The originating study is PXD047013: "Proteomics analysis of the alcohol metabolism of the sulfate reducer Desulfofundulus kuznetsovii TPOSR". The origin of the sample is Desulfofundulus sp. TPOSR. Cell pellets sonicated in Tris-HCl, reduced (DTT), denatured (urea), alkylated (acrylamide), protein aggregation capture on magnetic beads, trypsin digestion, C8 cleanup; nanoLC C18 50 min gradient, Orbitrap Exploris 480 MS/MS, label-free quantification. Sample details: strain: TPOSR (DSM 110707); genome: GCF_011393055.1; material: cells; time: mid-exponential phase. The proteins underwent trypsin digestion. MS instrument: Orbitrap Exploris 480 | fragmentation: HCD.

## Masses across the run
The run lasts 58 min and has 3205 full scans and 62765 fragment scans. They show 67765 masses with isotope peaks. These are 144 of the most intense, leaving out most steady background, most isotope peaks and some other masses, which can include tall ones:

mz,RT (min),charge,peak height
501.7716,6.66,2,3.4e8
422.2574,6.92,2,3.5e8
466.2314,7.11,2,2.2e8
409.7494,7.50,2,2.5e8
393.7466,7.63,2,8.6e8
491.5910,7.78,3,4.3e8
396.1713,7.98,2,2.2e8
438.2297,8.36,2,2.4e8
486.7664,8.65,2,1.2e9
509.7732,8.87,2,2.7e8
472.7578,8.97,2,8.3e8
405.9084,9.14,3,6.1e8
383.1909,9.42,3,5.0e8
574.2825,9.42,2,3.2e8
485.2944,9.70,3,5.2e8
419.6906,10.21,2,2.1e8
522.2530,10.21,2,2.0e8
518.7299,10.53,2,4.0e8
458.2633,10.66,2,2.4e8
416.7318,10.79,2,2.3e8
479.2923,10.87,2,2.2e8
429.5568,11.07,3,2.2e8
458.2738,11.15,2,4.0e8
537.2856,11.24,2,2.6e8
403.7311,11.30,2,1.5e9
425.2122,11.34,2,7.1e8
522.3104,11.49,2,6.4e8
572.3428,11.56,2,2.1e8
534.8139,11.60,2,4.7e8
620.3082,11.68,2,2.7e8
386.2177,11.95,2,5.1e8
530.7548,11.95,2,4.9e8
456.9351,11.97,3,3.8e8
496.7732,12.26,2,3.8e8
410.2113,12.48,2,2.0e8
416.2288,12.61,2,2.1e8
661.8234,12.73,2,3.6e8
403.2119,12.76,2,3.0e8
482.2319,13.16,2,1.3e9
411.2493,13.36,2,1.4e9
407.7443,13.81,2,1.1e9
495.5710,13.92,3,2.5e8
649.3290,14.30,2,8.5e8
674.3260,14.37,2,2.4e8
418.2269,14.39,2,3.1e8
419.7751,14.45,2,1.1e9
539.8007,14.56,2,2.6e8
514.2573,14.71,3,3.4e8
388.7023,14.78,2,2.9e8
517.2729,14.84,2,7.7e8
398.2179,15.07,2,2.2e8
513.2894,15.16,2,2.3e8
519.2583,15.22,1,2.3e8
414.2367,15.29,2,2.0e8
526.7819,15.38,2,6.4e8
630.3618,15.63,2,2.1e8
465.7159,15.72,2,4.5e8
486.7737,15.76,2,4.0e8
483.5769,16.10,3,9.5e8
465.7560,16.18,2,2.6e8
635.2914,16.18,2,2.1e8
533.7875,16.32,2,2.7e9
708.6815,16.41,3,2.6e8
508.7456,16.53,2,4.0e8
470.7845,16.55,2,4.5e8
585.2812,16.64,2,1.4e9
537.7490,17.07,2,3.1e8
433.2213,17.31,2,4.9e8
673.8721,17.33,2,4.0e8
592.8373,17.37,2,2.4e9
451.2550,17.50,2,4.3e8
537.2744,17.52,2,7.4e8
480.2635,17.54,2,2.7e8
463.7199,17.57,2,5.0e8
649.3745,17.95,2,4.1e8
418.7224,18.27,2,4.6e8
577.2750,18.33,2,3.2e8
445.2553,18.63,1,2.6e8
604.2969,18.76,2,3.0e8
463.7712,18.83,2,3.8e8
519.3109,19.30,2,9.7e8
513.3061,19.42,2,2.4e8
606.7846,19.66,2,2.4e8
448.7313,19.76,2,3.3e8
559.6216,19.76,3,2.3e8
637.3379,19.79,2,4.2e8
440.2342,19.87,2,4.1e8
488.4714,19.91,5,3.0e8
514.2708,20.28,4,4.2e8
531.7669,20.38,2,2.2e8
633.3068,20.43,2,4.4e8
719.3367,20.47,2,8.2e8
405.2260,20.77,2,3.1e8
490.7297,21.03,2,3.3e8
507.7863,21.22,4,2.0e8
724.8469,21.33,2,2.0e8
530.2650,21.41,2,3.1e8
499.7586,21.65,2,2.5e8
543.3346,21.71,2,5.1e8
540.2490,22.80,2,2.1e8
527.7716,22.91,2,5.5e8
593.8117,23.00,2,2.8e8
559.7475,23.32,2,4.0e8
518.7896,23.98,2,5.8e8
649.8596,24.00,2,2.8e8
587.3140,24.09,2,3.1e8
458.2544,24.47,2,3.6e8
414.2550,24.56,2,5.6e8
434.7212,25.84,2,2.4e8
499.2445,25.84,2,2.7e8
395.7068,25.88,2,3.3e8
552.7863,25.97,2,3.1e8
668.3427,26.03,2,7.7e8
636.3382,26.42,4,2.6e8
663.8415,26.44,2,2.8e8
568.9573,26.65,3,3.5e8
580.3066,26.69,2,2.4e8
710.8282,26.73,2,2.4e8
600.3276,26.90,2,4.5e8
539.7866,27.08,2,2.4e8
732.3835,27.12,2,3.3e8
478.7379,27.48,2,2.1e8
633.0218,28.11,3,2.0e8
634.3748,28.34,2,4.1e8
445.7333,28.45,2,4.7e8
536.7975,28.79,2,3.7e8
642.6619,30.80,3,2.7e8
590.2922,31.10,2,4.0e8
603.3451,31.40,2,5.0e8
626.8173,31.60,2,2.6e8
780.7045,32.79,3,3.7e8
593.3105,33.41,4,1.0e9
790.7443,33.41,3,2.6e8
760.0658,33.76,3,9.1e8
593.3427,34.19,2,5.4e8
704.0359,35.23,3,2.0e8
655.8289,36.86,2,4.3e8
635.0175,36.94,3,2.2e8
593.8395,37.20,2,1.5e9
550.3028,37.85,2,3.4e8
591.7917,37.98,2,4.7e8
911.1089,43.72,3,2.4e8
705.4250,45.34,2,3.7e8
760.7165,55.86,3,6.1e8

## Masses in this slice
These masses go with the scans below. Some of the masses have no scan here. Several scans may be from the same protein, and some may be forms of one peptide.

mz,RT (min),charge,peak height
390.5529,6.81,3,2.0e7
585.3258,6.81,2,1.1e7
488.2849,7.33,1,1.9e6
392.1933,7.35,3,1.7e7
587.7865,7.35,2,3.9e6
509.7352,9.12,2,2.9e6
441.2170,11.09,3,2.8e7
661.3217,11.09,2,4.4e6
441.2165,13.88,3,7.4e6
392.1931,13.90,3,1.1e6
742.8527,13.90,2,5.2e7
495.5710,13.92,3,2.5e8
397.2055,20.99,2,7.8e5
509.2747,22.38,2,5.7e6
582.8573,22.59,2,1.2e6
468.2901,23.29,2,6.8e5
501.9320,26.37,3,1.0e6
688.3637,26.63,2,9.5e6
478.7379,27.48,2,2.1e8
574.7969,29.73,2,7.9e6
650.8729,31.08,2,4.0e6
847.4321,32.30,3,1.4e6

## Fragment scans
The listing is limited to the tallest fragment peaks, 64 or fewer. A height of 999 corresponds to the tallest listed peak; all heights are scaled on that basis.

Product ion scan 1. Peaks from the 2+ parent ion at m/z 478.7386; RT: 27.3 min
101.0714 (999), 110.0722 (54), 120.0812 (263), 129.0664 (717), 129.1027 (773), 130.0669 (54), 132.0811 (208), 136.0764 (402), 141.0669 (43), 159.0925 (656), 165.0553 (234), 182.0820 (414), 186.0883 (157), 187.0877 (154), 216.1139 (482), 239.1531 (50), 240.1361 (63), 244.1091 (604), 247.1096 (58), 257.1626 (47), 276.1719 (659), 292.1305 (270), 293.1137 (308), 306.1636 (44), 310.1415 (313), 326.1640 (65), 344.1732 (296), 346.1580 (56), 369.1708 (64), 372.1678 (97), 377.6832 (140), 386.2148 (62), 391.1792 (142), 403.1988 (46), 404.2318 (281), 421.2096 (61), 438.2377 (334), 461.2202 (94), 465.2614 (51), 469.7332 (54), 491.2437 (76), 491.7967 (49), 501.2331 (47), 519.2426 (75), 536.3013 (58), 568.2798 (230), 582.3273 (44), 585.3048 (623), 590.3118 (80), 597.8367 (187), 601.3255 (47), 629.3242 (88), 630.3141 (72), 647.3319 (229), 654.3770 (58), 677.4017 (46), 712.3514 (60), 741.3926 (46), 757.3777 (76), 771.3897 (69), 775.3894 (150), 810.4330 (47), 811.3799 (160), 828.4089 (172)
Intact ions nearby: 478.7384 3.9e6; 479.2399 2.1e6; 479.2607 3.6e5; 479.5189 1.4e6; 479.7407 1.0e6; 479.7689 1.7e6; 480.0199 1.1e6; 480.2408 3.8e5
Ion assignments: {"182.0820": "y1 +Y", "310.1415": "y2 +Q", "438.2377": "y3 +K", "585.3048": "y4 +F", "771.3897": "y5 +W", "828.4089": "y6 +G", "129.0664": "b2 +GA", "186.0883": "b3 +G", "372.1678": "b4 +W", "519.2426": "b5 +F", "647.3319": "b6 +K", "775.3894": "b7 +Q", "292.1305": "y2-H2O", "293.1137": "y2-NH3", "421.2096": "y3-NH3", "568.2798": "y4-NH3", "377.6832": "y5-NH3^2+", "811.3799": "y6-NH3", "501.2331": "b5-H2O", "629.3242": "b6-H2O", "630.3141": "b6-NH3", "757.3777": "b7-H2O", "101.0714": "a2", "344.1732": "a4", "491.2437": "a5", "469.7332": "prec-H2O^2+", "216.1139": "internal-GW-CO", "244.1091": "internal-GW", "257.1626": "internal-KQ", "276.1719": "internal-FK", "391.1792": "internal-GWF", "404.2318": "internal-FKQ", "590.3118": "internal-WFKQ", "120.0812": "immonium F", "136.0764": "immonium Y", "159.0925": "immonium W"}
Proposed sequence: GAGWFKQY - 99%
Source protein: NADH-quinone oxidoreductase subunit F (SAMN02745219_02957, A0A1M6KRM0, Desulfofundulus thermosubterraneus)

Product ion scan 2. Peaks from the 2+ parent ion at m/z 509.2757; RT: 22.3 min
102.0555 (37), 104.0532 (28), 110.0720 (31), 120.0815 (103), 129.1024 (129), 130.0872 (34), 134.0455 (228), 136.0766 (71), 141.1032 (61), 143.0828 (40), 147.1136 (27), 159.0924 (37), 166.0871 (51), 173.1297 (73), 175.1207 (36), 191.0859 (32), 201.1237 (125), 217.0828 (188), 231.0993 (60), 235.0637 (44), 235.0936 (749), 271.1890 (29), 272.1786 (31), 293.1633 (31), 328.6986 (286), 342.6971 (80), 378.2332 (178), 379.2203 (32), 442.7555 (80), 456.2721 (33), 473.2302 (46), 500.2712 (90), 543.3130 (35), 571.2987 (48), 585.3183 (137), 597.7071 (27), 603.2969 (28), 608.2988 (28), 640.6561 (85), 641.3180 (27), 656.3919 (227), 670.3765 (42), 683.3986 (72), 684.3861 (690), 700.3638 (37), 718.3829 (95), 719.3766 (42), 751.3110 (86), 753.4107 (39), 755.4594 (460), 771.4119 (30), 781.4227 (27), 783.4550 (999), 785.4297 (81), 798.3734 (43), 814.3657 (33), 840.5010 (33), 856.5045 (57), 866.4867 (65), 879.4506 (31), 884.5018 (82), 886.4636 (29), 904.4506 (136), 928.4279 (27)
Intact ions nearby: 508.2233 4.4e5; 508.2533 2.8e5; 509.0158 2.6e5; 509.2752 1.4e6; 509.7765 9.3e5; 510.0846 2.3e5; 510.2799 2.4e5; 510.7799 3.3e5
Ion assignments: {"134.0455": "y1 +D", "235.0936": "y2 +T", "718.3829": "y6", "904.4506": "y7 +W", "456.2721": "b3 +LWR", "585.3183": "b4 +E", "293.1633": "b4^2+", "684.3861": "b5 +V", "342.6971": "b5^2+", "783.4550": "b6 +V", "884.5018": "b7 +T", "442.7555": "b7^2+", "217.0828": "y2-H2O", "700.3638": "y6-H2O", "866.4867": "b7-H2O", "272.1786": "a2", "656.3919": "a5", "755.4594": "a6", "856.5045": "a7", "500.2712": "prec-H2O^2+", "173.1297": "internal-VT-CO", "201.1237": "internal-VT", "571.2987": "internal-WREV", "102.0555": "immonium E", "159.0924": "immonium W"}
Proposed sequence: LWREVVTD - 99%
Source protein: 3-isopropylmalate dehydrogenase (leuB, A0A1M6E4N2, Desulfofundulus thermosubterraneus)

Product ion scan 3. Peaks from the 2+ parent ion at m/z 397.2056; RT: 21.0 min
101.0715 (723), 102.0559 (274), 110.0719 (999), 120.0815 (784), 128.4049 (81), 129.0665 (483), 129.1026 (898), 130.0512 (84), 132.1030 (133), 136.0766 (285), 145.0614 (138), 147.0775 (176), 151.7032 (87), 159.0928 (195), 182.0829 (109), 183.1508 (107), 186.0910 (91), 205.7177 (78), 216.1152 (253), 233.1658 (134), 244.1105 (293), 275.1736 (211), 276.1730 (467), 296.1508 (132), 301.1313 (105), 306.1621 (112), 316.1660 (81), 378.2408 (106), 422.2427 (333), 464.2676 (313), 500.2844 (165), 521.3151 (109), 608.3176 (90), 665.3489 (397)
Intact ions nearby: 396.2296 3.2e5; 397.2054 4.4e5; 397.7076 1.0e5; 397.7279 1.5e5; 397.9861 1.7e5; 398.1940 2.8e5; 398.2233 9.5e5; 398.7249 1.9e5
Relative to scan 1, this peptide measures about 163.07 Da lighter. Shared peaks include that scan's b2 and b3. Shifted by that mass: scan 1's y2 to 147.0775 (y1 here), y3 to 275.1736 (y2 here), y4 to 422.2427 (y3 here), y5 to 608.3176 (y4 here), y6 to 665.3489 (y5 here).
Ion assignments: {"147.0775": "y1 +Q", "275.1736": "y2 +K", "422.2427": "y3 +F", "608.3176": "y4 +W", "665.3489": "y5 +G", "129.0665": "b2 +GA", "186.0910": "b3 +G", "130.0512": "y1-NH3", "296.1508": "y4-NH3^2+", "101.0715": "a2", "216.1152": "internal-GW-CO", "244.1105": "internal-GW", "276.1730": "internal-FK", "120.0815": "immonium F", "159.0928": "immonium W"}
Proposed sequence: GAGWFKQ - 98%
Source protein: NADH-quinone oxidoreductase subunit F (SAMN02745219_02957, A0A1M6KRM0, Desulfofundulus thermosubterraneus)

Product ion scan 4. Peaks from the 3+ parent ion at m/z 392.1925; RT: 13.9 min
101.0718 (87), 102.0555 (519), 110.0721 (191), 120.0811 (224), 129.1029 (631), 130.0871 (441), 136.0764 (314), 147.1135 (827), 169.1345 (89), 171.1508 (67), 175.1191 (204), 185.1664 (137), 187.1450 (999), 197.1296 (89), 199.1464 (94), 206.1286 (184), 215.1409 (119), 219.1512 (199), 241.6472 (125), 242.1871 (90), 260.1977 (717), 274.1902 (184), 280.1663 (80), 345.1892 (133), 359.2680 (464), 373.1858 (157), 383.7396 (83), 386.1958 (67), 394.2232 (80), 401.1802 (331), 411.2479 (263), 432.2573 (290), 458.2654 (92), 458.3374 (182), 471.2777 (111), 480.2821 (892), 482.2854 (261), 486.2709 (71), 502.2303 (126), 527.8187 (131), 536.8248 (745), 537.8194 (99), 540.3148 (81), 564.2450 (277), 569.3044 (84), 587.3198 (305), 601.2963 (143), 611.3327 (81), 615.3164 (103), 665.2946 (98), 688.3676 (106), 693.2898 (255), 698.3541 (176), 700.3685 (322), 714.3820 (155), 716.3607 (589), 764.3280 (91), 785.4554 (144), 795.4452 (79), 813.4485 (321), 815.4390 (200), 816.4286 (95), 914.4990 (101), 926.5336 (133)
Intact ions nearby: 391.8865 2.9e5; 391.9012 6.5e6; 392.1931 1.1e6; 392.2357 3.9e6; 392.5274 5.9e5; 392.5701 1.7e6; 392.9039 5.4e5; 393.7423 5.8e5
Ion assignments: {"175.1191": "y1 +R", "274.1902": "y2 +V", "411.2479": "y3 +H", "206.1286": "y3^2+", "482.2854": "y4 +A", "241.6472": "y4^2+", "611.3327": "y5 +E", "401.1802": "b3 +RDE", "564.2450": "b4 +Y", "693.2898": "b5 +E", "764.3280": "b6 +A", "394.2232": "y3-NH3", "373.1858": "a3", "665.2946": "a5", "386.1958": "prec-H2O^3+", "102.0555": "immonium E", "110.0721": "immonium H", "136.0764": "immonium Y"}
Proposed sequence: RDEYEAHVR - 99%
Source protein: NADH-quinone oxidoreductase subunit F (SAMN02745219_02957, A0A1M6KRM0, Desulfofundulus thermosubterraneus)

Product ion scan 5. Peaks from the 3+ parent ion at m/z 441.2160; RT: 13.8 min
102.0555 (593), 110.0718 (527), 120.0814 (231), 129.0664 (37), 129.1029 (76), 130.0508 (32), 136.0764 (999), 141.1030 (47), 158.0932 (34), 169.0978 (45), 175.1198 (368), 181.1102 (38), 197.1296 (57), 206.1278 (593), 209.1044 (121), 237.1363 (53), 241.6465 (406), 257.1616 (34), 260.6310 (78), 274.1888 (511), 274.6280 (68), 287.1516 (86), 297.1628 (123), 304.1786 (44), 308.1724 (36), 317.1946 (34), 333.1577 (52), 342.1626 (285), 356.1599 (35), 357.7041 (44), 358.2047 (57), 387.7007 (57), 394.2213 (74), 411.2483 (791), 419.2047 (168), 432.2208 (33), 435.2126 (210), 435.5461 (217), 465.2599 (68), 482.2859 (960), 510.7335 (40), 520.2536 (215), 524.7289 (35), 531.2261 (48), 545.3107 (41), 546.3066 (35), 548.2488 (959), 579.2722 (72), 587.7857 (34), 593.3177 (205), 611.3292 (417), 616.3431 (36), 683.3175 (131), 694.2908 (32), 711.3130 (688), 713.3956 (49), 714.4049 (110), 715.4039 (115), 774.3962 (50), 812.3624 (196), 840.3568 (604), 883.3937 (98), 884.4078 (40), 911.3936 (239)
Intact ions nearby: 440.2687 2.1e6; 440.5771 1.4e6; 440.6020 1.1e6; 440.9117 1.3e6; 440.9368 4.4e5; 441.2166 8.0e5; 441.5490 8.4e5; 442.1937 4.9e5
Relative to scan 4, the neutral mass is about 147.07 Da heavier. The two peak together, so the shorter may have broken off the longer in the ion source. The peaks in common include scan 4's y1, y2, y3, y3^2+, y4, y4^2+ and y5. Moved by the same mass: scan 4's b3 to 548.2488 (b4 here), b4 to 711.3130 (b5 here), b5 to 840.3568 (b6 here), b6 to 911.3936 (b7 here).
Ion assignments: {"175.1198": "y1 +R", "274.1888": "y2 +V", "411.2483": "y3 +H", "206.1278": "y3^2+", "482.2859": "y4 +A", "241.6465": "y4^2+", "611.3292": "y5 +E", "774.3962": "y6 +Y", "387.7007": "y6^2+", "587.7857": "y9^2+ +RDE", "304.1786": "b2 +FR", "419.2047": "b3 +D", "548.2488": "b4 +E", "274.6280": "b4^2+", "711.3130": "b5 +Y", "356.1599": "b5^2+", "840.3568": "b6 +E", "911.3936": "b7 +A", "524.7289": "b8^2+ +H", "158.0932": "y1-NH3", "257.1616": "y2-NH3", "394.2213": "y3-NH3", "465.2599": "y4-NH3", "593.3177": "y5-H2O", "297.1628": "y5-H2O^2+", "579.2722": "y9-NH3^2+", "287.1516": "b2-NH3", "531.2261": "b4-NH3", "694.2908": "b5-NH3", "520.2536": "a4", "683.3175": "a5", "812.3624": "a6", "883.3937": "a7", "435.2126": "prec-H2O^3+", "181.1102": "internal-AH-CO", "209.1044": "internal-AH", "237.1363": "internal-HV", "308.1724": "internal-AHV", "102.0555": "immonium E", "110.0718": "immonium H", "120.0814": "immonium F", "136.0764": "immonium Y", "435.5461": "prec-H2O^3+ isotope"}
Proposed sequence: FRDEYEAHVR - 99%
Source protein: NADH-quinone oxidoreductase subunit F (SAMN02745219_02957, A0A1M6KRM0, Desulfofundulus thermosubterraneus)

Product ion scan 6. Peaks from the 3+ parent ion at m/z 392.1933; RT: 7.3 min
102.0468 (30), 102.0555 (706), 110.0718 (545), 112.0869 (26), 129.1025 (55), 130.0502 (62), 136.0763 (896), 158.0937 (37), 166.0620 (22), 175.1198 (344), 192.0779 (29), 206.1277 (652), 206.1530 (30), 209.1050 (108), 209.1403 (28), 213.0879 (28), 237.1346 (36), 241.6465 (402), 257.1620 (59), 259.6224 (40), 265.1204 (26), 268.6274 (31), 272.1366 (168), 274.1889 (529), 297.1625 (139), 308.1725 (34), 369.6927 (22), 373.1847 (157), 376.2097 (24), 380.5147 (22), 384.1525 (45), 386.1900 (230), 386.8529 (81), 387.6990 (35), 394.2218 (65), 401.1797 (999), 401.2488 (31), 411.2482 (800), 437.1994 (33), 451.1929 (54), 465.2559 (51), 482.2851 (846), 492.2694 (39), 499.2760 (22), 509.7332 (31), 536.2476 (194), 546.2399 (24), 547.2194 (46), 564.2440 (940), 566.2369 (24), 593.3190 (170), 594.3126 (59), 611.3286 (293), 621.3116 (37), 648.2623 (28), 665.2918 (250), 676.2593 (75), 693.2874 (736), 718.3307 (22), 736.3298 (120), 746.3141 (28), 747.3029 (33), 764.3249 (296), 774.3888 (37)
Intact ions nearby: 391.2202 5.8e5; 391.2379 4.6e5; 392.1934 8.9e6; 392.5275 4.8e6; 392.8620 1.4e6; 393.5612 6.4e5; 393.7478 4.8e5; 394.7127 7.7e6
Same precursor as scan 4, but 7 min earlier. The peaks in common include scan 4's b6, y1, y2, y3, y3^2+, y4, y4^2+ and y5.
Ion assignments: {"175.1198": "y1 +R", "274.1889": "y2 +V", "411.2482": "y3 +H", "206.1277": "y3^2+", "482.2851": "y4 +A", "241.6465": "y4^2+", "611.3286": "y5 +E", "774.3888": "y6 +Y", "387.6990": "y6^2+", "509.7332": "y8^2+ +DE", "272.1366": "b2 +RD", "401.1797": "b3 +E", "564.2440": "b4 +Y", "693.2874": "b5 +E", "764.3249": "b6 +A", "451.1929": "b7^2+ +H", "158.0937": "y1-NH3", "257.1620": "y2-NH3", "394.2218": "y3-NH3", "465.2559": "y4-NH3", "593.3190": "y5-H2O", "297.1625": "y5-H2O^2+", "384.1525": "b3-NH3", "547.2194": "b4-NH3", "676.2593": "b5-NH3", "746.3141": "b6-H2O", "747.3029": "b6-NH3", "373.1847": "a3", "536.2476": "a4", "665.2918": "a5", "736.3298": "a6", "386.1900": "prec-H2O^3+", "209.1050": "internal-AH", "209.1403": "internal-HV-CO", "237.1346": "internal-HV", "308.1725": "internal-AHV", "102.0555": "immonium E", "110.0718": "immonium H", "112.0869": "immonium R-NH3", "136.0763": "immonium Y"}
Proposed sequence: RDEYEAHVR - 99%
Source protein: NADH-quinone oxidoreductase subunit F (SAMN02745219_02957, A0A1M6KRM0, Desulfofundulus thermosubterraneus)

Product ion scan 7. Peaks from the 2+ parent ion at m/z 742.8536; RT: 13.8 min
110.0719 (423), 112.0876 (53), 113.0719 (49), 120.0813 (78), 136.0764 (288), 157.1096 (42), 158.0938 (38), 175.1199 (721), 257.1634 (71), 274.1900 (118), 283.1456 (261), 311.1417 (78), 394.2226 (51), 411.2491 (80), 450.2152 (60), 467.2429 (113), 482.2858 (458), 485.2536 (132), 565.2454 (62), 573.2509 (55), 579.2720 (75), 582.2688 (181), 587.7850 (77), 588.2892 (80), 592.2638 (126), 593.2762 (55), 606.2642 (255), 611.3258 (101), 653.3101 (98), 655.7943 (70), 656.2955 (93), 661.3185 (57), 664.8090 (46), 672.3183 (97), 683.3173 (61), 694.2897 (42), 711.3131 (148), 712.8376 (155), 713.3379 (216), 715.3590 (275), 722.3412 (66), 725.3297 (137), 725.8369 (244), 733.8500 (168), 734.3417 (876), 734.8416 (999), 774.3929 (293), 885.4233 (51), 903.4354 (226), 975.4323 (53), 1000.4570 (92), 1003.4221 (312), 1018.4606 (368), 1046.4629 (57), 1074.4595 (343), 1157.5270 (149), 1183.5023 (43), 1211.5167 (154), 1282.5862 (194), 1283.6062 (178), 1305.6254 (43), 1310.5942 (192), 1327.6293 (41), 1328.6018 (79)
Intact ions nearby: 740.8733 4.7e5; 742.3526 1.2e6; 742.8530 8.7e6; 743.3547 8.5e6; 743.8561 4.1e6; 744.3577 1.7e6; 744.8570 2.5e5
Against scan 5, this peptide measures about 163.07 Da heavier. The two peak together, so the shorter may have broken off the longer in the ion source. Shared peaks include that scan's y1, y2, y3, y4, y5, y6 and y9^2+. Shifted by that mass: scan 5's b2 to 467.2429 (b3 here), b3 to 582.2688 (b4 here), b4 to 711.3131 (b5 here), b6 to 1003.4221 (b7 here), b7 to 1074.4595 (b8 here).
Ion assignments: {"175.1199": "y1 +R", "274.1900": "y2 +V", "411.2491": "y3 +H", "482.2858": "y4 +A", "611.3258": "y5 +E", "774.3929": "y6 +Y", "903.4354": "y7 +E", "1018.4606": "y8 +D", "587.7850": "y9^2+ +R", "661.3185": "y10^2+ +F", "311.1417": "b2 +YF", "467.2429": "b3 +R", "582.2688": "b4 +D", "711.3131": "b5 +E", "1003.4221": "b7 +YE", "1074.4595": "b8 +A", "1211.5167": "b9 +H", "606.2642": "b9^2+", "1310.5942": "b10 +V", "655.7943": "b10^2+", "157.1096": "y1-H2O", "158.0938": "y1-NH3", "257.1634": "y2-NH3", "394.2226": "y3-NH3", "885.4233": "y7-H2O", "1000.4570": "y8-H2O", "1157.5270": "y9-NH3", "579.2720": "y9-NH3^2+", "450.2152": "b3-NH3", "565.2454": "b4-NH3", "694.2897": "b5-NH3", "283.1456": "a2", "683.3173": "a5", "975.4323": "a7", "1046.4629": "a8", "1282.5862": "a10", "733.8500": "prec-H2O^2+", "734.3417": "prec-NH3^2+", "110.0719": "immonium H", "112.0876": "immonium R-NH3", "120.0813": "immonium F", "136.0764": "immonium Y", "588.2892": "y9^2+ isotope", "656.2955": "b10^2+ isotope", "734.8416": "prec-NH3^2+ isotope"}
Proposed sequence: YFRDEYEAHVR - 99%
Source protein: NADH-quinone oxidoreductase subunit F (SAMN02745219_02957, A0A1M6KRM0, Desulfofundulus thermosubterraneus)

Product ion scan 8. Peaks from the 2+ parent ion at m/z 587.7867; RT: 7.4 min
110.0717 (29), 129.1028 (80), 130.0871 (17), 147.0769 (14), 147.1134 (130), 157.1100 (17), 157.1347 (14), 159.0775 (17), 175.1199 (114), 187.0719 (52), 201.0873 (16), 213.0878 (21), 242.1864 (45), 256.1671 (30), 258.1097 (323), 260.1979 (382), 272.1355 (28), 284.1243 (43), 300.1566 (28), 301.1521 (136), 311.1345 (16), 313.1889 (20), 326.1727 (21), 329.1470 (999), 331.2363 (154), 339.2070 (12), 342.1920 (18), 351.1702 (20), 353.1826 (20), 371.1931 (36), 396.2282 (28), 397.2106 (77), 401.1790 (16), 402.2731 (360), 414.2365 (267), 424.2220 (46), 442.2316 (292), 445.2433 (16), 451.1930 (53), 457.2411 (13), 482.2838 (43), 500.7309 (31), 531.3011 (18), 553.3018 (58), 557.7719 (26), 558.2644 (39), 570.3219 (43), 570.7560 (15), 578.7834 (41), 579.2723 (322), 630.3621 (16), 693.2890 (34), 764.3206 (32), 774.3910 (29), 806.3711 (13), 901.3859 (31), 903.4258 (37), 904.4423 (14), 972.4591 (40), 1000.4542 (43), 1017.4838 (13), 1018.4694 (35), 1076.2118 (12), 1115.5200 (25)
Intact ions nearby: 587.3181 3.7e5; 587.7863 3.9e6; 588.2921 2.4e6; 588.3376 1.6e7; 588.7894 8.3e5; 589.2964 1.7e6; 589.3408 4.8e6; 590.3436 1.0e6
The same neutral mass as scan 6, at another charge and at about the same time. The peaks in common include scan 6's b2, b3, b5, b6, b7^2+, y1, y4 and y6.
Ion assignments: {"175.1199": "y1 +R", "482.2838": "y4 +AHV", "774.3910": "y6 +YE", "903.4258": "y7 +E", "1018.4694": "y8 +D", "272.1355": "b2 +RD", "401.1790": "b3 +E", "693.2890": "b5 +YE", "764.3206": "b6 +A", "901.3859": "b7 +H", "451.1930": "b7^2+", "1000.4542": "b8 +V", "500.7309": "b8^2+", "157.1100": "y1-H2O", "972.4591": "a8", "578.7834": "prec-H2O^2+", "579.2723": "prec-NH3^2+", "110.0717": "immonium H"}
Proposed sequence: RDEYEAHVR - 90%
Source protein: NADH-quinone oxidoreductase subunit F (SAMN02745219_02957, A0A1M6KRM0, Desulfofundulus thermosubterraneus)

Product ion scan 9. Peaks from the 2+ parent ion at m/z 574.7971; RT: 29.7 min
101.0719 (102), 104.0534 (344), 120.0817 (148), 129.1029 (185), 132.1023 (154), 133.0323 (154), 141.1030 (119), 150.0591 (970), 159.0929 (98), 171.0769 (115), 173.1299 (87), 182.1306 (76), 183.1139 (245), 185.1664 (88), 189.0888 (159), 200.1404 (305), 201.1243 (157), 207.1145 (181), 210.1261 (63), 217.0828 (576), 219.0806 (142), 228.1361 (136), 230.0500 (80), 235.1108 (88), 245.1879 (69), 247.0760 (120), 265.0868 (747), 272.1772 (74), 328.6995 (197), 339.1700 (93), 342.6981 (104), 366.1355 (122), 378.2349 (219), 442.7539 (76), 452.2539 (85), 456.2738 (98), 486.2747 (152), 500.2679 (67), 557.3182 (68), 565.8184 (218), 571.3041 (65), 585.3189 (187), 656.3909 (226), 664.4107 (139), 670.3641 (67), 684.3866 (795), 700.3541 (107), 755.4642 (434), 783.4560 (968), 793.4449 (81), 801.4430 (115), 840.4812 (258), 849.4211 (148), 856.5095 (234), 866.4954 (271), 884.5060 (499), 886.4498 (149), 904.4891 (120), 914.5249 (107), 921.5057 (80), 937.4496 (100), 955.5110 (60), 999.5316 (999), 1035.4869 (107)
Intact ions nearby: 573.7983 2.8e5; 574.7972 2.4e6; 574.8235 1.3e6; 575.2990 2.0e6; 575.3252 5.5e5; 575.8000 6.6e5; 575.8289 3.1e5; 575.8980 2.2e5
Relative to scan 2, the neutral mass is about 131.04 Da heavier. Shared peaks include scan 2's b3, b4, b5, b5^2+, b6, b7 and b7^2+. Shifted by that mass: scan 2's y1 to 265.0868 (y2 here), y2 to 366.1355 (y3 here), y6 to 849.4211 (y7 here).
Ion assignments: {"150.0591": "y1 +M", "265.0868": "y2 +D", "366.1355": "y3 +T", "849.4211": "y7", "456.2738": "b3 +LWR", "585.3189": "b4 +E", "684.3866": "b5 +V", "342.6981": "b5^2+", "783.4560": "b6 +V", "884.5060": "b7 +T", "442.7539": "b7^2+", "999.5316": "b8 +D", "500.2679": "b8^2+", "247.0760": "y2-H2O", "866.4954": "b7-H2O", "272.1772": "a2", "656.3909": "a5", "755.4642": "a6", "856.5095": "a7", "173.1299": "internal-VT-CO", "183.1139": "internal-VT-H2O", "189.0888": "internal-TD-CO", "201.1243": "internal-VT", "217.0828": "internal-TD", "571.3041": "internal-WREV", "104.0534": "immonium M", "159.0929": "immonium W"}
Proposed sequence: LWREVVTDM - 99%
Source protein: 3-isopropylmalate dehydrogenase (leuB, A0A1M6E4N2, Desulfofundulus thermosubterraneus)

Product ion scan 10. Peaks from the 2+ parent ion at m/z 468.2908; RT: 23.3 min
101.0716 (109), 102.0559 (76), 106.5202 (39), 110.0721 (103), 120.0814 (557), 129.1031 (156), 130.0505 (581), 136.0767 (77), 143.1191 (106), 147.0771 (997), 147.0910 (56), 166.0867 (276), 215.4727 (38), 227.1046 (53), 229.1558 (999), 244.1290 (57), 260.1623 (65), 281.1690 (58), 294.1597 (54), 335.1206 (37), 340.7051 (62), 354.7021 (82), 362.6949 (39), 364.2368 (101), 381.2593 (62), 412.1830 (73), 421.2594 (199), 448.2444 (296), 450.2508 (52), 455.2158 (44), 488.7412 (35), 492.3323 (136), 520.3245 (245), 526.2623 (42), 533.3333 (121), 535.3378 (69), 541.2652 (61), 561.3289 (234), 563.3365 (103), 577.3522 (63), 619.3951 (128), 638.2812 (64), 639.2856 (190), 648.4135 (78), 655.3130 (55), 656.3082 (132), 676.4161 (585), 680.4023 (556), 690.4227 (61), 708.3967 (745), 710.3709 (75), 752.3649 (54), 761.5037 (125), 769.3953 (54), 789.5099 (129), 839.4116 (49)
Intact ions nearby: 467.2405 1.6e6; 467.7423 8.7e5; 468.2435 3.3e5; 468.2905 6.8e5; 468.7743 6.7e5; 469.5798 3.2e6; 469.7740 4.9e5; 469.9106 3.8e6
Ion assignments: {"147.0771": "y1 +Q", "260.1623": "y2 +L", "364.2368": "b3 +LIH", "421.2594": "b4 +G", "520.3245": "b5 +V", "619.3951": "b6 +V", "676.4161": "b7 +G", "789.5099": "b8 +L", "130.0505": "y1-NH3", "492.3323": "a5", "761.5037": "a8", "294.1597": "internal-HGV", "101.0716": "immonium Q", "110.0721": "immonium H"}
Proposed sequence: LIHGVVGLQ - 99%
Source protein: Pyrimidine-nucleoside phosphorylase (SAMN02745219_02242, A0A1M6I886, Desulfofundulus thermosubterraneus)

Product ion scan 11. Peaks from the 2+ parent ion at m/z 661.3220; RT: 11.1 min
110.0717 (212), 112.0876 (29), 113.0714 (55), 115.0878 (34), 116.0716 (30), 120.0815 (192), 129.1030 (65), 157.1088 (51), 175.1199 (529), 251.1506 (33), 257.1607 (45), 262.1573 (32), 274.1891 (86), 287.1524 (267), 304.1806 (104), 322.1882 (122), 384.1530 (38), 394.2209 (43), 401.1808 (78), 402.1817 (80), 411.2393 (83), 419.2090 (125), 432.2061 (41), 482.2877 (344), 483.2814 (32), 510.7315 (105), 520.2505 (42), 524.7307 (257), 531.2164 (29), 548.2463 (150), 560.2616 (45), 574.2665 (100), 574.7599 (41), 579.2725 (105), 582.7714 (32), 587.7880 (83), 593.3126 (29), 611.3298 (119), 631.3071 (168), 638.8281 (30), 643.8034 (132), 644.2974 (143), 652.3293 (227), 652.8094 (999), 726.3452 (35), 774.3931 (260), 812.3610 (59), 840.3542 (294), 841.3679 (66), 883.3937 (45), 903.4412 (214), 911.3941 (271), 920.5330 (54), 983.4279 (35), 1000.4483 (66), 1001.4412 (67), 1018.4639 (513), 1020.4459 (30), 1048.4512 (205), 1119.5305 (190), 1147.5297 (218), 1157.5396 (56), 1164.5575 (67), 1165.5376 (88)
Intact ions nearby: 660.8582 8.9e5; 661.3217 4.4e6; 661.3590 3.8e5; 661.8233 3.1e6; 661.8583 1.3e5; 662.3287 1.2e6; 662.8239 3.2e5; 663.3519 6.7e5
Same neutral mass as scan 5, in a different charge state, but 3 min earlier. Recurring here: that scan's b7, b8^2+, y1, y2, y4, y5, y6 and y9^2+.
Ion assignments: {"175.1199": "y1 +R", "274.1891": "y2 +V", "482.2877": "y4 +AH", "611.3298": "y5 +E", "774.3931": "y6 +Y", "903.4412": "y7 +E", "1018.4639": "y8 +D", "587.7880": "y9^2+ +R", "304.1806": "b2 +FR", "419.2090": "b3 +D", "548.2463": "b4 +E", "840.3542": "b6 +YE", "911.3941": "b7 +A", "1048.4512": "b8 +H", "524.7307": "b8^2+", "1147.5297": "b9 +V", "574.2665": "b9^2+", "157.1088": "y1-H2O", "257.1607": "y2-NH3", "394.2209": "y3-NH3", "593.3126": "y5-H2O", "1000.4483": "y8-H2O", "1001.4412": "y8-NH3", "1157.5396": "y9-NH3", "579.2725": "y9-NH3^2+", "287.1524": "b2-NH3", "402.1817": "b3-NH3", "531.2164": "b4-NH3", "520.2505": "a4", "812.3610": "a6", "883.3937": "a7", "1119.5305": "a9", "652.8094": "prec-NH3^2+", "401.1808": "internal-RDE", "110.0717": "immonium H", "112.0876": "immonium R-NH3", "120.0815": "immonium F"}
Proposed sequence: FRDEYEAHVR - 99%
Source protein: NADH-quinone oxidoreductase subunit F (SAMN02745219_02957, A0A1M6KRM0, Desulfofundulus thermosubterraneus)

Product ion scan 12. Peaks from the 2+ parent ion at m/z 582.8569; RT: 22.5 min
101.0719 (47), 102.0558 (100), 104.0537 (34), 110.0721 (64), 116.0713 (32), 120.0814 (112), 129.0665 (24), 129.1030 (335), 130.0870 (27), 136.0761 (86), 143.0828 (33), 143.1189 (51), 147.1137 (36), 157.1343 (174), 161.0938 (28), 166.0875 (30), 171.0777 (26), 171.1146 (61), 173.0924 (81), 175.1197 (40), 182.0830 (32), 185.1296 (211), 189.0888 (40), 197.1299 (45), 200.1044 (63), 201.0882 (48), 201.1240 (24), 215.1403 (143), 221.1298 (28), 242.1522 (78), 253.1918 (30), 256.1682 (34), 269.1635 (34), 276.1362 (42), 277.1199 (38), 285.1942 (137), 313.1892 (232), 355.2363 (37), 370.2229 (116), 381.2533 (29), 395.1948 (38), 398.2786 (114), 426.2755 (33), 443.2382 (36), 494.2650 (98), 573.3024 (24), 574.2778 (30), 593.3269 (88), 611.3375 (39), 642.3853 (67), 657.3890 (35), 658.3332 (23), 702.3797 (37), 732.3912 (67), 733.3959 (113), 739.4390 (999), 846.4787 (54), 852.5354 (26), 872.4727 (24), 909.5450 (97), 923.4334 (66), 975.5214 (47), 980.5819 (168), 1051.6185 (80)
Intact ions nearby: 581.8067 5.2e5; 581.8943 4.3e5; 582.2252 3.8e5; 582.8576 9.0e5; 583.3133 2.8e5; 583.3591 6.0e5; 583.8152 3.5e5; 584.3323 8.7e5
Ion assignments: {"147.1137": "y1 +K", "642.3853": "y6", "739.4390": "y7 +P", "370.2229": "y7^2+", "909.5450": "y9 +GL", "980.5819": "y10 +A", "1051.6185": "y11 +A", "185.1296": "b2 +LA", "256.1682": "b3 +A", "313.1892": "b4 +G", "426.2755": "b5 +L", "129.1030": "y1-H2O", "130.0870": "y1-NH3", "398.2786": "y4-H2O", "157.1343": "a2", "285.1942": "a4", "101.0719": "internal-AG-CO", "129.0665": "internal-AG", "143.0828": "internal-AA", "143.1189": "internal-GL-CO", "171.1146": "internal-GL", "173.0924": "internal-EA-CO", "200.1044": "internal-AAG", "201.0882": "internal-EA", "242.1522": "internal-AGL", "395.1948": "internal-PPEA", "494.2650": "internal-PPEAV", "102.0558": "immonium E"}
Proposed sequence: LAAGLPPEAVVK - 99%
Source protein: Probable membrane transporter protein (GFC01_02085, A0A6N7IP34, Desulfofundulus thermobenzoicus)

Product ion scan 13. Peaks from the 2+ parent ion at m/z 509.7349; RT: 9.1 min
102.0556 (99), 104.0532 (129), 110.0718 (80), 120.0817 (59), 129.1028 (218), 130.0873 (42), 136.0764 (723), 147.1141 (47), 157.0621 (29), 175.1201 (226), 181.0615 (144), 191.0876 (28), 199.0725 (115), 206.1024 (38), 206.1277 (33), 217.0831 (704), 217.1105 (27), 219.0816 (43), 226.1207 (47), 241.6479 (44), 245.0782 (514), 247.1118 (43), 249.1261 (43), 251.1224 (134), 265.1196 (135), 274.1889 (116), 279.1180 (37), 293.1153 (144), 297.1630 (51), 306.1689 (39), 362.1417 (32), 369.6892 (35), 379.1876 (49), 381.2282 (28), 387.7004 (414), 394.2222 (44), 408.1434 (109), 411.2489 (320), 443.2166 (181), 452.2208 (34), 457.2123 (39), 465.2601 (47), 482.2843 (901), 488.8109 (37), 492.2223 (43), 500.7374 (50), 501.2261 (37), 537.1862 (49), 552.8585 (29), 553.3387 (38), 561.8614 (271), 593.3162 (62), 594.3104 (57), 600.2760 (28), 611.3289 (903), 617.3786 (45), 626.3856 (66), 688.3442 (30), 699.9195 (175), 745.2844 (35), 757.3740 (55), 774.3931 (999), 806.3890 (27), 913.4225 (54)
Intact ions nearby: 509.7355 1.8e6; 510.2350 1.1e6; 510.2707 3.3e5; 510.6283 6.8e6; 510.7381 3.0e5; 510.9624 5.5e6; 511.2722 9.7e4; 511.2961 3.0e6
Relative to scan 4, this peptide measures about 156.10 Da lighter. Recurring here: that scan's y1, y2, y3, y4, y4^2+ and y5. Moved by the same mass: scan 4's b3 to 245.0782 (b2 here), b4 to 408.1434 (b3 here), b5 to 537.1862 (b4 here).
Ion assignments: {"175.1201": "y1 +R", "274.1889": "y2 +V", "411.2489": "y3 +H", "482.2843": "y4 +A", "241.6479": "y4^2+", "611.3289": "y5 +E", "306.1689": "y5^2+", "774.3931": "y6 +Y", "387.7004": "y6^2+", "452.2208": "y7^2+ +E", "245.0782": "b2 +DE", "408.1434": "b3 +Y", "537.1862": "b4 +E", "745.2844": "b6 +AH", "394.2222": "y3-NH3", "465.2601": "y4-NH3", "593.3162": "y5-H2O", "297.1630": "y5-H2O^2+", "757.3740": "y6-NH3", "379.1876": "y6-NH3^2+", "443.2166": "y7-H2O^2+", "217.0831": "a2", "501.2261": "prec-NH3^2+", "265.1196": "internal-EY-CO", "293.1153": "internal-EY", "102.0556": "immonium E", "110.0718": "immonium H", "136.0764": "immonium Y"}
Proposed sequence: DEYEAHVR - 99%
Source protein: NADH-quinone oxidoreductase subunit F (SAMN02745219_02957, A0A1M6KRM0, Desulfofundulus thermosubterraneus)

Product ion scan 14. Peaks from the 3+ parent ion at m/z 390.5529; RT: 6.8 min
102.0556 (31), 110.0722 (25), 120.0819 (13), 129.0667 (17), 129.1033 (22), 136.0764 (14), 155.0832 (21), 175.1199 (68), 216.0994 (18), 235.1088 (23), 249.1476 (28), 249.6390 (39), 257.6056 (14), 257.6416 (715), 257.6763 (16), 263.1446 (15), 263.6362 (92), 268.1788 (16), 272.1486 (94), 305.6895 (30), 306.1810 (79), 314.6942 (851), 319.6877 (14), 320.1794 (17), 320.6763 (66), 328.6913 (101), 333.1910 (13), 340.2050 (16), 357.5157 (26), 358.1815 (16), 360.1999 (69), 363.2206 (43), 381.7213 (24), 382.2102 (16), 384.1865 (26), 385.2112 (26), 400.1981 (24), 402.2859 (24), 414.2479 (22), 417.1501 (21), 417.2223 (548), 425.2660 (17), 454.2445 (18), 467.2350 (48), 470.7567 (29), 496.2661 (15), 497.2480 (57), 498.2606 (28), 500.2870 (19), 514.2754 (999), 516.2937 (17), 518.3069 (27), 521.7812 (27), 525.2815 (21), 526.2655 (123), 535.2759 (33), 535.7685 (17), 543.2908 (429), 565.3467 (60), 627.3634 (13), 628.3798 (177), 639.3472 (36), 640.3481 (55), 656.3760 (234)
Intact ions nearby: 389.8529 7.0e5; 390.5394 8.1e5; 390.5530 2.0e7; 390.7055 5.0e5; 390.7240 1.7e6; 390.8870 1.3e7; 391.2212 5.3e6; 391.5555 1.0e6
Ion assignments: {"175.1199": "y1 +R", "360.1999": "y3 +GQ", "417.2223": "y4 +G", "514.2754": "y5 +P", "257.6416": "y5^2+", "627.3634": "y6 +I", "414.2479": "b3 +KRE", "543.2908": "b4 +E", "272.1486": "b4^2+", "656.3760": "b5 +I", "328.6913": "b5^2+", "400.1981": "y4-NH3", "497.2480": "y5-NH3", "268.1788": "b2-NH3", "525.2815": "b4-H2O", "526.2655": "b4-NH3", "263.1446": "b4-H2O^2+", "263.6362": "b4-NH3^2+", "639.3472": "b5-NH3", "319.6877": "b5-H2O^2+", "320.1794": "b5-NH3^2+", "628.3798": "a5", "155.0832": "internal-PG", "102.0556": "immonium E"}
Proposed sequence: KREEIPGGQR - 99%
Source protein: 3-isopropylmalate dehydrogenase (leuB, A0A1M6E4N2, Desulfofundulus thermosubterraneus)

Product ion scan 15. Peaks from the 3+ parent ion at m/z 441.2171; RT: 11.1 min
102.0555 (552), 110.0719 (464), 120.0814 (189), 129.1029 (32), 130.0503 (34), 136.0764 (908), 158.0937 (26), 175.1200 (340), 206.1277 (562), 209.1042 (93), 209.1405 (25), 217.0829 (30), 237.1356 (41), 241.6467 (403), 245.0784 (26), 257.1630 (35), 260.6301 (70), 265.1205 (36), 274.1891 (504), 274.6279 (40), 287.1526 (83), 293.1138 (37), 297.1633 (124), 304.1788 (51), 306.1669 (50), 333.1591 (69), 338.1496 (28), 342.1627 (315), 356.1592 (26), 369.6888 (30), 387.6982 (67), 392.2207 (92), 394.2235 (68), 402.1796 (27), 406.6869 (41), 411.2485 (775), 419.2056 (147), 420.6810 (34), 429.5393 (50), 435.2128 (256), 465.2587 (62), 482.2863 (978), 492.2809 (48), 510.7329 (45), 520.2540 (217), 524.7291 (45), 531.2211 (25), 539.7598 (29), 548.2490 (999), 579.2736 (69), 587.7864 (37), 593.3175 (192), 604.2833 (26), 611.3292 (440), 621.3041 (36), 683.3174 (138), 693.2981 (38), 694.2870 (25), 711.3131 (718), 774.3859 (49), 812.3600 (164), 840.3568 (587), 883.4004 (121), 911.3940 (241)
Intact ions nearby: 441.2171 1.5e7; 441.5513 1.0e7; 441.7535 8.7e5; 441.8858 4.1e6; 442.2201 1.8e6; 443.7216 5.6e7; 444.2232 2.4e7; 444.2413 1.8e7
Same neutral mass as scan 11, at another charge and at about the same time. The peaks in common include scan 11's b7, b8^2+, y1, y2, y4, y5, y6 and y9^2+.
Ion assignments: {"175.1200": "y1 +R", "274.1891": "y2 +V", "411.2485": "y3 +H", "206.1277": "y3^2+", "482.2863": "y4 +A", "241.6467": "y4^2+", "611.3292": "y5 +E", "306.1669": "y5^2+", "774.3859": "y6 +Y", "387.6982": "y6^2+", "587.7864": "y9^2+ +RDE", "304.1788": "b2 +FR", "419.2056": "b3 +D", "548.2490": "b4 +E", "274.6279": "b4^2+", "711.3131": "b5 +Y", "356.1592": "b5^2+", "840.3568": "b6 +E", "420.6810": "b6^2+", "911.3940": "b7 +A", "524.7291": "b8^2+ +H", "158.0937": "y1-NH3", "257.1630": "y2-NH3", "394.2235": "y3-NH3", "465.2587": "y4-NH3", "593.3175": "y5-H2O", "297.1633": "y5-H2O^2+", "579.2736": "y9-NH3^2+", "287.1526": "b2-NH3", "402.1796": "b3-NH3", "531.2211": "b4-NH3", "693.2981": "b5-H2O", "694.2870": "b5-NH3", "520.2540": "a4", "683.3174": "a5", "812.3600": "a6", "883.4004": "a7", "435.2128": "prec-H2O^3+", "209.1042": "internal-AH", "209.1405": "internal-HV-CO", "217.0829": "internal-DE-CO", "237.1356": "internal-HV", "245.0784": "internal-DE", "265.1205": "internal-EY-CO", "293.1138": "internal-EY", "338.1496": "internal-EAH", "102.0555": "immonium E", "110.0719": "immonium H", "120.0814": "immonium F", "136.0764": "immonium Y"}
Proposed sequence: FRDEYEAHVR - 99%
Source protein: NADH-quinone oxidoreductase subunit F (SAMN02745219_02957, A0A1M6KRM0, Desulfofundulus thermosubterraneus)

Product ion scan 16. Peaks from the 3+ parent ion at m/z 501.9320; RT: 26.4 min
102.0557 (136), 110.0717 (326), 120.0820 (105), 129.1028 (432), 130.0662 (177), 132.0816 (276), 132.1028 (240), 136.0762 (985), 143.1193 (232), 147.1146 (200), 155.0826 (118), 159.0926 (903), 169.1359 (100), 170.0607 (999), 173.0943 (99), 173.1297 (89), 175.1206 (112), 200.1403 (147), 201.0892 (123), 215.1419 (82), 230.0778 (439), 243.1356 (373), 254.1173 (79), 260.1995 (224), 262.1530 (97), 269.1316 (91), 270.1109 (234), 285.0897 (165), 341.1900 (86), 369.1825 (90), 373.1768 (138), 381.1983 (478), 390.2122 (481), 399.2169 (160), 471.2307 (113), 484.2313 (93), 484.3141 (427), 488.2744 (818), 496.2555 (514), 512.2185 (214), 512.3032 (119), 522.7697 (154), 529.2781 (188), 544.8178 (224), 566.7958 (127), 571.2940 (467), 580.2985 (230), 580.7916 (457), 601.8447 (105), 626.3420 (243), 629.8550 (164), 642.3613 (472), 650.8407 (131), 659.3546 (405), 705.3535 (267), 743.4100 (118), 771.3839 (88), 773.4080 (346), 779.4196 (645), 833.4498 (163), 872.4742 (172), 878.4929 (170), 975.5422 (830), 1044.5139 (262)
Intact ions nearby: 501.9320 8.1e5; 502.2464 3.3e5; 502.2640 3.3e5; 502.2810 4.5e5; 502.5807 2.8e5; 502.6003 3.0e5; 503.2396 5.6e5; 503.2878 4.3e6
Ion assignments: {"373.1768": "y4", "529.2781": "y5 +R", "642.3613": "y6 +L", "779.4196": "y7 +H", "390.2122": "y7^2+", "878.4929": "y8 +V", "975.5422": "y9 +P", "488.2744": "y9^2+", "544.8178": "y10^2+ +L", "601.8447": "y11^2+ +N", "659.3546": "y12^2+ +D", "650.8407": "y12-NH3^2+", "512.2185": "b4-NH3", "496.2555": "prec-NH3^3+", "102.0557": "immonium E", "110.0717": "immonium H", "159.0926": "immonium W"}
Proposed sequence: WDNLPVHLRPEAG - 99%
Source protein: 3-isopropylmalate dehydrogenase (leuB, A0A1M6E4N2, Desulfofundulus thermosubterraneus)

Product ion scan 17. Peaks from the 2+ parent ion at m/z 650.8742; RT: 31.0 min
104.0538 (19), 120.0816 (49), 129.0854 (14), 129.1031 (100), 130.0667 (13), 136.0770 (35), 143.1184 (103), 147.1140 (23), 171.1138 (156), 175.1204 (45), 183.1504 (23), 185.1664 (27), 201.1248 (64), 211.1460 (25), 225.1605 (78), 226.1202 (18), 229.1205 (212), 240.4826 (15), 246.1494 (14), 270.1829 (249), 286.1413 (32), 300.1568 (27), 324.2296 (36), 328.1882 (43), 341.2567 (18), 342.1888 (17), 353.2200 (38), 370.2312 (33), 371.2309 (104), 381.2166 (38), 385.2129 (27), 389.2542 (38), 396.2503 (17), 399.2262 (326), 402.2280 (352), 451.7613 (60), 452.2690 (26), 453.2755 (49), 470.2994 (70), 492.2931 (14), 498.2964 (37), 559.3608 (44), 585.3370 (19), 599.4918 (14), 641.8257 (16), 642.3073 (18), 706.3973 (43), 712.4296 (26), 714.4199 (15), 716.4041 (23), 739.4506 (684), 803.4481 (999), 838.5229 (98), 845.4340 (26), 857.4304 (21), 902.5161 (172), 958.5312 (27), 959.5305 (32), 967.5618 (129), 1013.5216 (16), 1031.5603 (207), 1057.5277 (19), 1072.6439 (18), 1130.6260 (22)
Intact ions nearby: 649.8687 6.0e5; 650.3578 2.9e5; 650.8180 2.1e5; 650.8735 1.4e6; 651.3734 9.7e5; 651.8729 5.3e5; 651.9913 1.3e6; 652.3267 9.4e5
Ion assignments: {"175.1204": "y1 +R", "389.2542": "y3 +TL", "559.3608": "y5 +GI", "706.3973": "y6 +M[Oxidation]", "803.4481": "y7 +P", "402.2280": "y7^2+", "902.5161": "y8 +V", "451.7613": "y8^2+", "1031.5603": "y9 +E", "1130.6260": "y10 +V", "171.1138": "b2 +GL", "270.1829": "b3 +V", "399.2262": "b4 +E", "498.2964": "b5 +V", "739.4506": "y7-CH4SO", "370.2312": "y7-CH4SO^2+", "838.5229": "y8-CH4SO", "967.5618": "y9-CH4SO", "381.2166": "b4-H2O", "143.1184": "a2", "371.2309": "a4", "470.2994": "a5", "201.1248": "internal-VE-CO", "229.1205": "internal-VE", "328.1882": "internal-VEV", "104.0538": "immonium M"}
Proposed sequence: GLVEVPM[Oxidation]GITLR - 99%
Source protein: NADH-quinone oxidoreductase subunit F (SAMN02745219_02957, A0A1M6KRM0, Desulfofundulus thermosubterraneus)

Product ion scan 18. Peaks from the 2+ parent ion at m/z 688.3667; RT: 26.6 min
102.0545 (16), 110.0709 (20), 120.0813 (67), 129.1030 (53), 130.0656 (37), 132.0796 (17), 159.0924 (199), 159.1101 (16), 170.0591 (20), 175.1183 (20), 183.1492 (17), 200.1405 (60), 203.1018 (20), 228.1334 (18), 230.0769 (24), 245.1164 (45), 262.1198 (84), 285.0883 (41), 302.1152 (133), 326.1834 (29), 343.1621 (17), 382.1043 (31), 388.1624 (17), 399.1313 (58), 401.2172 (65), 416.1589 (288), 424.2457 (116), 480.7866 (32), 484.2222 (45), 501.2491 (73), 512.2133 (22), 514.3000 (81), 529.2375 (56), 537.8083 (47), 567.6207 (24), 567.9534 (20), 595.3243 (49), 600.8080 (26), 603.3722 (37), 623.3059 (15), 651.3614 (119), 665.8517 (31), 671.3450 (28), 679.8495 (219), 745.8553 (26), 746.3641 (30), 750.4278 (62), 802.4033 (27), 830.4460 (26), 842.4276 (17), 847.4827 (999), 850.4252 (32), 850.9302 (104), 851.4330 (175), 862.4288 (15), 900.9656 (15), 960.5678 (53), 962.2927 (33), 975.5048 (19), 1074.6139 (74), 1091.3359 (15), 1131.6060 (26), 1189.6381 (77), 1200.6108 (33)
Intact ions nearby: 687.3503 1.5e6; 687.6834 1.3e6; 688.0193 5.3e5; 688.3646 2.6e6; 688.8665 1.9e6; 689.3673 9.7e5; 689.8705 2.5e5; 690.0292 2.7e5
Against scan 16, the neutral mass is about 128.06 Da lighter. Shifted by that mass, divided by the ion's charge: scan 16's y4 to 245.1164 (y2 here), y5 to 401.2172 (y3 here), y6 to 514.3000 (y4 here), y7 to 651.3614 (y5 here), y7^2+ to 326.1834 (y5^2+ here).
Ion assignments: {"245.1164": "y2 +PE", "401.2172": "y3 +R", "514.3000": "y4 +L", "651.3614": "y5 +H", "326.1834": "y5^2+", "750.4278": "y6 +V", "847.4827": "y7 +P", "424.2457": "y7^2+", "960.5678": "y8 +L", "480.7866": "y8^2+", "1074.6139": "y9 +N", "537.8083": "y9^2+", "1189.6381": "y10 +D", "595.3243": "y10^2+", "302.1152": "b2 +WD", "416.1589": "b3 +N", "529.2375": "b4 +L", "862.4288": "b7 +PVH", "975.5048": "b8 +L", "1131.6060": "b9 +R", "830.4460": "y7-NH3", "399.1313": "b3-NH3", "512.2133": "b4-NH3", "388.1624": "a3", "501.2491": "a4", "679.8495": "prec-NH3^2+", "200.1405": "internal-NL-CO", "228.1334": "internal-NL", "230.0769": "internal-DN", "343.1621": "internal-DNL", "603.3722": "internal-PVHLR", "102.0545": "immonium E", "110.0709": "immonium H", "159.0924": "immonium W"}
Proposed sequence: WDNLPVHLRPE - 99%
Source protein: 3-isopropylmalate dehydrogenase (leuB, A0A1M6E4N2, Desulfofundulus thermosubterraneus)

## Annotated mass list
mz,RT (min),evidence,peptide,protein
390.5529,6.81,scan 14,KREEIPGGQR,leuB
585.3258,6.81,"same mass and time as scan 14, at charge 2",KREEIPGGQR,leuB
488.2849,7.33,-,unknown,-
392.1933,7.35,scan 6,RDEYEAHVR,NADH-quinone oxidoreductase subunit F (A0A1M6KRM0)
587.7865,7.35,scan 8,RDEYEAHVR,NADH-quinone oxidoreductase subunit F (A0A1M6KRM0)
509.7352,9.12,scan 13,DEYEAHVR,NADH-quinone oxidoreductase subunit F (A0A1M6KRM0)
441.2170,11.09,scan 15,FRDEYEAHVR,NADH-quinone oxidoreductase subunit F (A0A1M6KRM0)
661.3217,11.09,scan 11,FRDEYEAHVR,NADH-quinone oxidoreductase subunit F (A0A1M6KRM0)
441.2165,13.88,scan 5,FRDEYEAHVR,NADH-quinone oxidoreductase subunit F (A0A1M6KRM0)
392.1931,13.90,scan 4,RDEYEAHVR,NADH-quinone oxidoreductase subunit F (A0A1M6KRM0)
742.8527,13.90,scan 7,YFRDEYEAHVR,NADH-quinone oxidoreductase subunit F (A0A1M6KRM0)
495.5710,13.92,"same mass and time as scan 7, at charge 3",YFRDEYEAHVR,NADH-quinone oxidoreductase subunit F (A0A1M6KRM0)
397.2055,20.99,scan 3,GAGWFKQ,NADH-quinone oxidoreductase subunit F (A0A1M6KRM0)
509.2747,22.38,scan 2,LWREVVTD,leuB
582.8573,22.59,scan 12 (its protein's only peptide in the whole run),LAAGLPPEAVVK,Probable membrane transporter protein (A0A6N7IP34) (rests on one peptide)
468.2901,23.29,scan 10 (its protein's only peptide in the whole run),LIHGVVGLQ,Pyrimidine-nucleoside phosphorylase (A0A1M6I886) (rests on one peptide)
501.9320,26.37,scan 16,WDNLPVHLRPEAG,leuB
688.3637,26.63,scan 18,WDNLPVHLRPE,leuB
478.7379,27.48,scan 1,GAGWFKQY,NADH-quinone oxidoreductase subunit F (A0A1M6KRM0)
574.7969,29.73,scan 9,LWREVVTDM,leuB
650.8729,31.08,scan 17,GLVEVPM[Oxidation]GITLR,NADH-quinone oxidoreductase subunit F (A0A1M6KRM0)
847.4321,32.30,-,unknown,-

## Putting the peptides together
- Scans 1, 3, 4, 5, 6, 7, 8, 11, 13, 15 and 17: 7 peptides of NADH-quinone oxidoreductase subunit F (SAMN02745219_02957, A0A1M6KRM0, Desulfofundulus thermosubterraneus). These scans cover residues 365-372, 393-404 and 546-556 of its 626 residues.
- Scans 2, 9, 14, 16 and 18: 5 peptides of 3-isopropylmalate dehydrogenase (leuB, A0A1M6E4N2, Desulfofundulus thermosubterraneus). These scans cover residues 79-91, 147-156 and 200-208 of its 361 residues.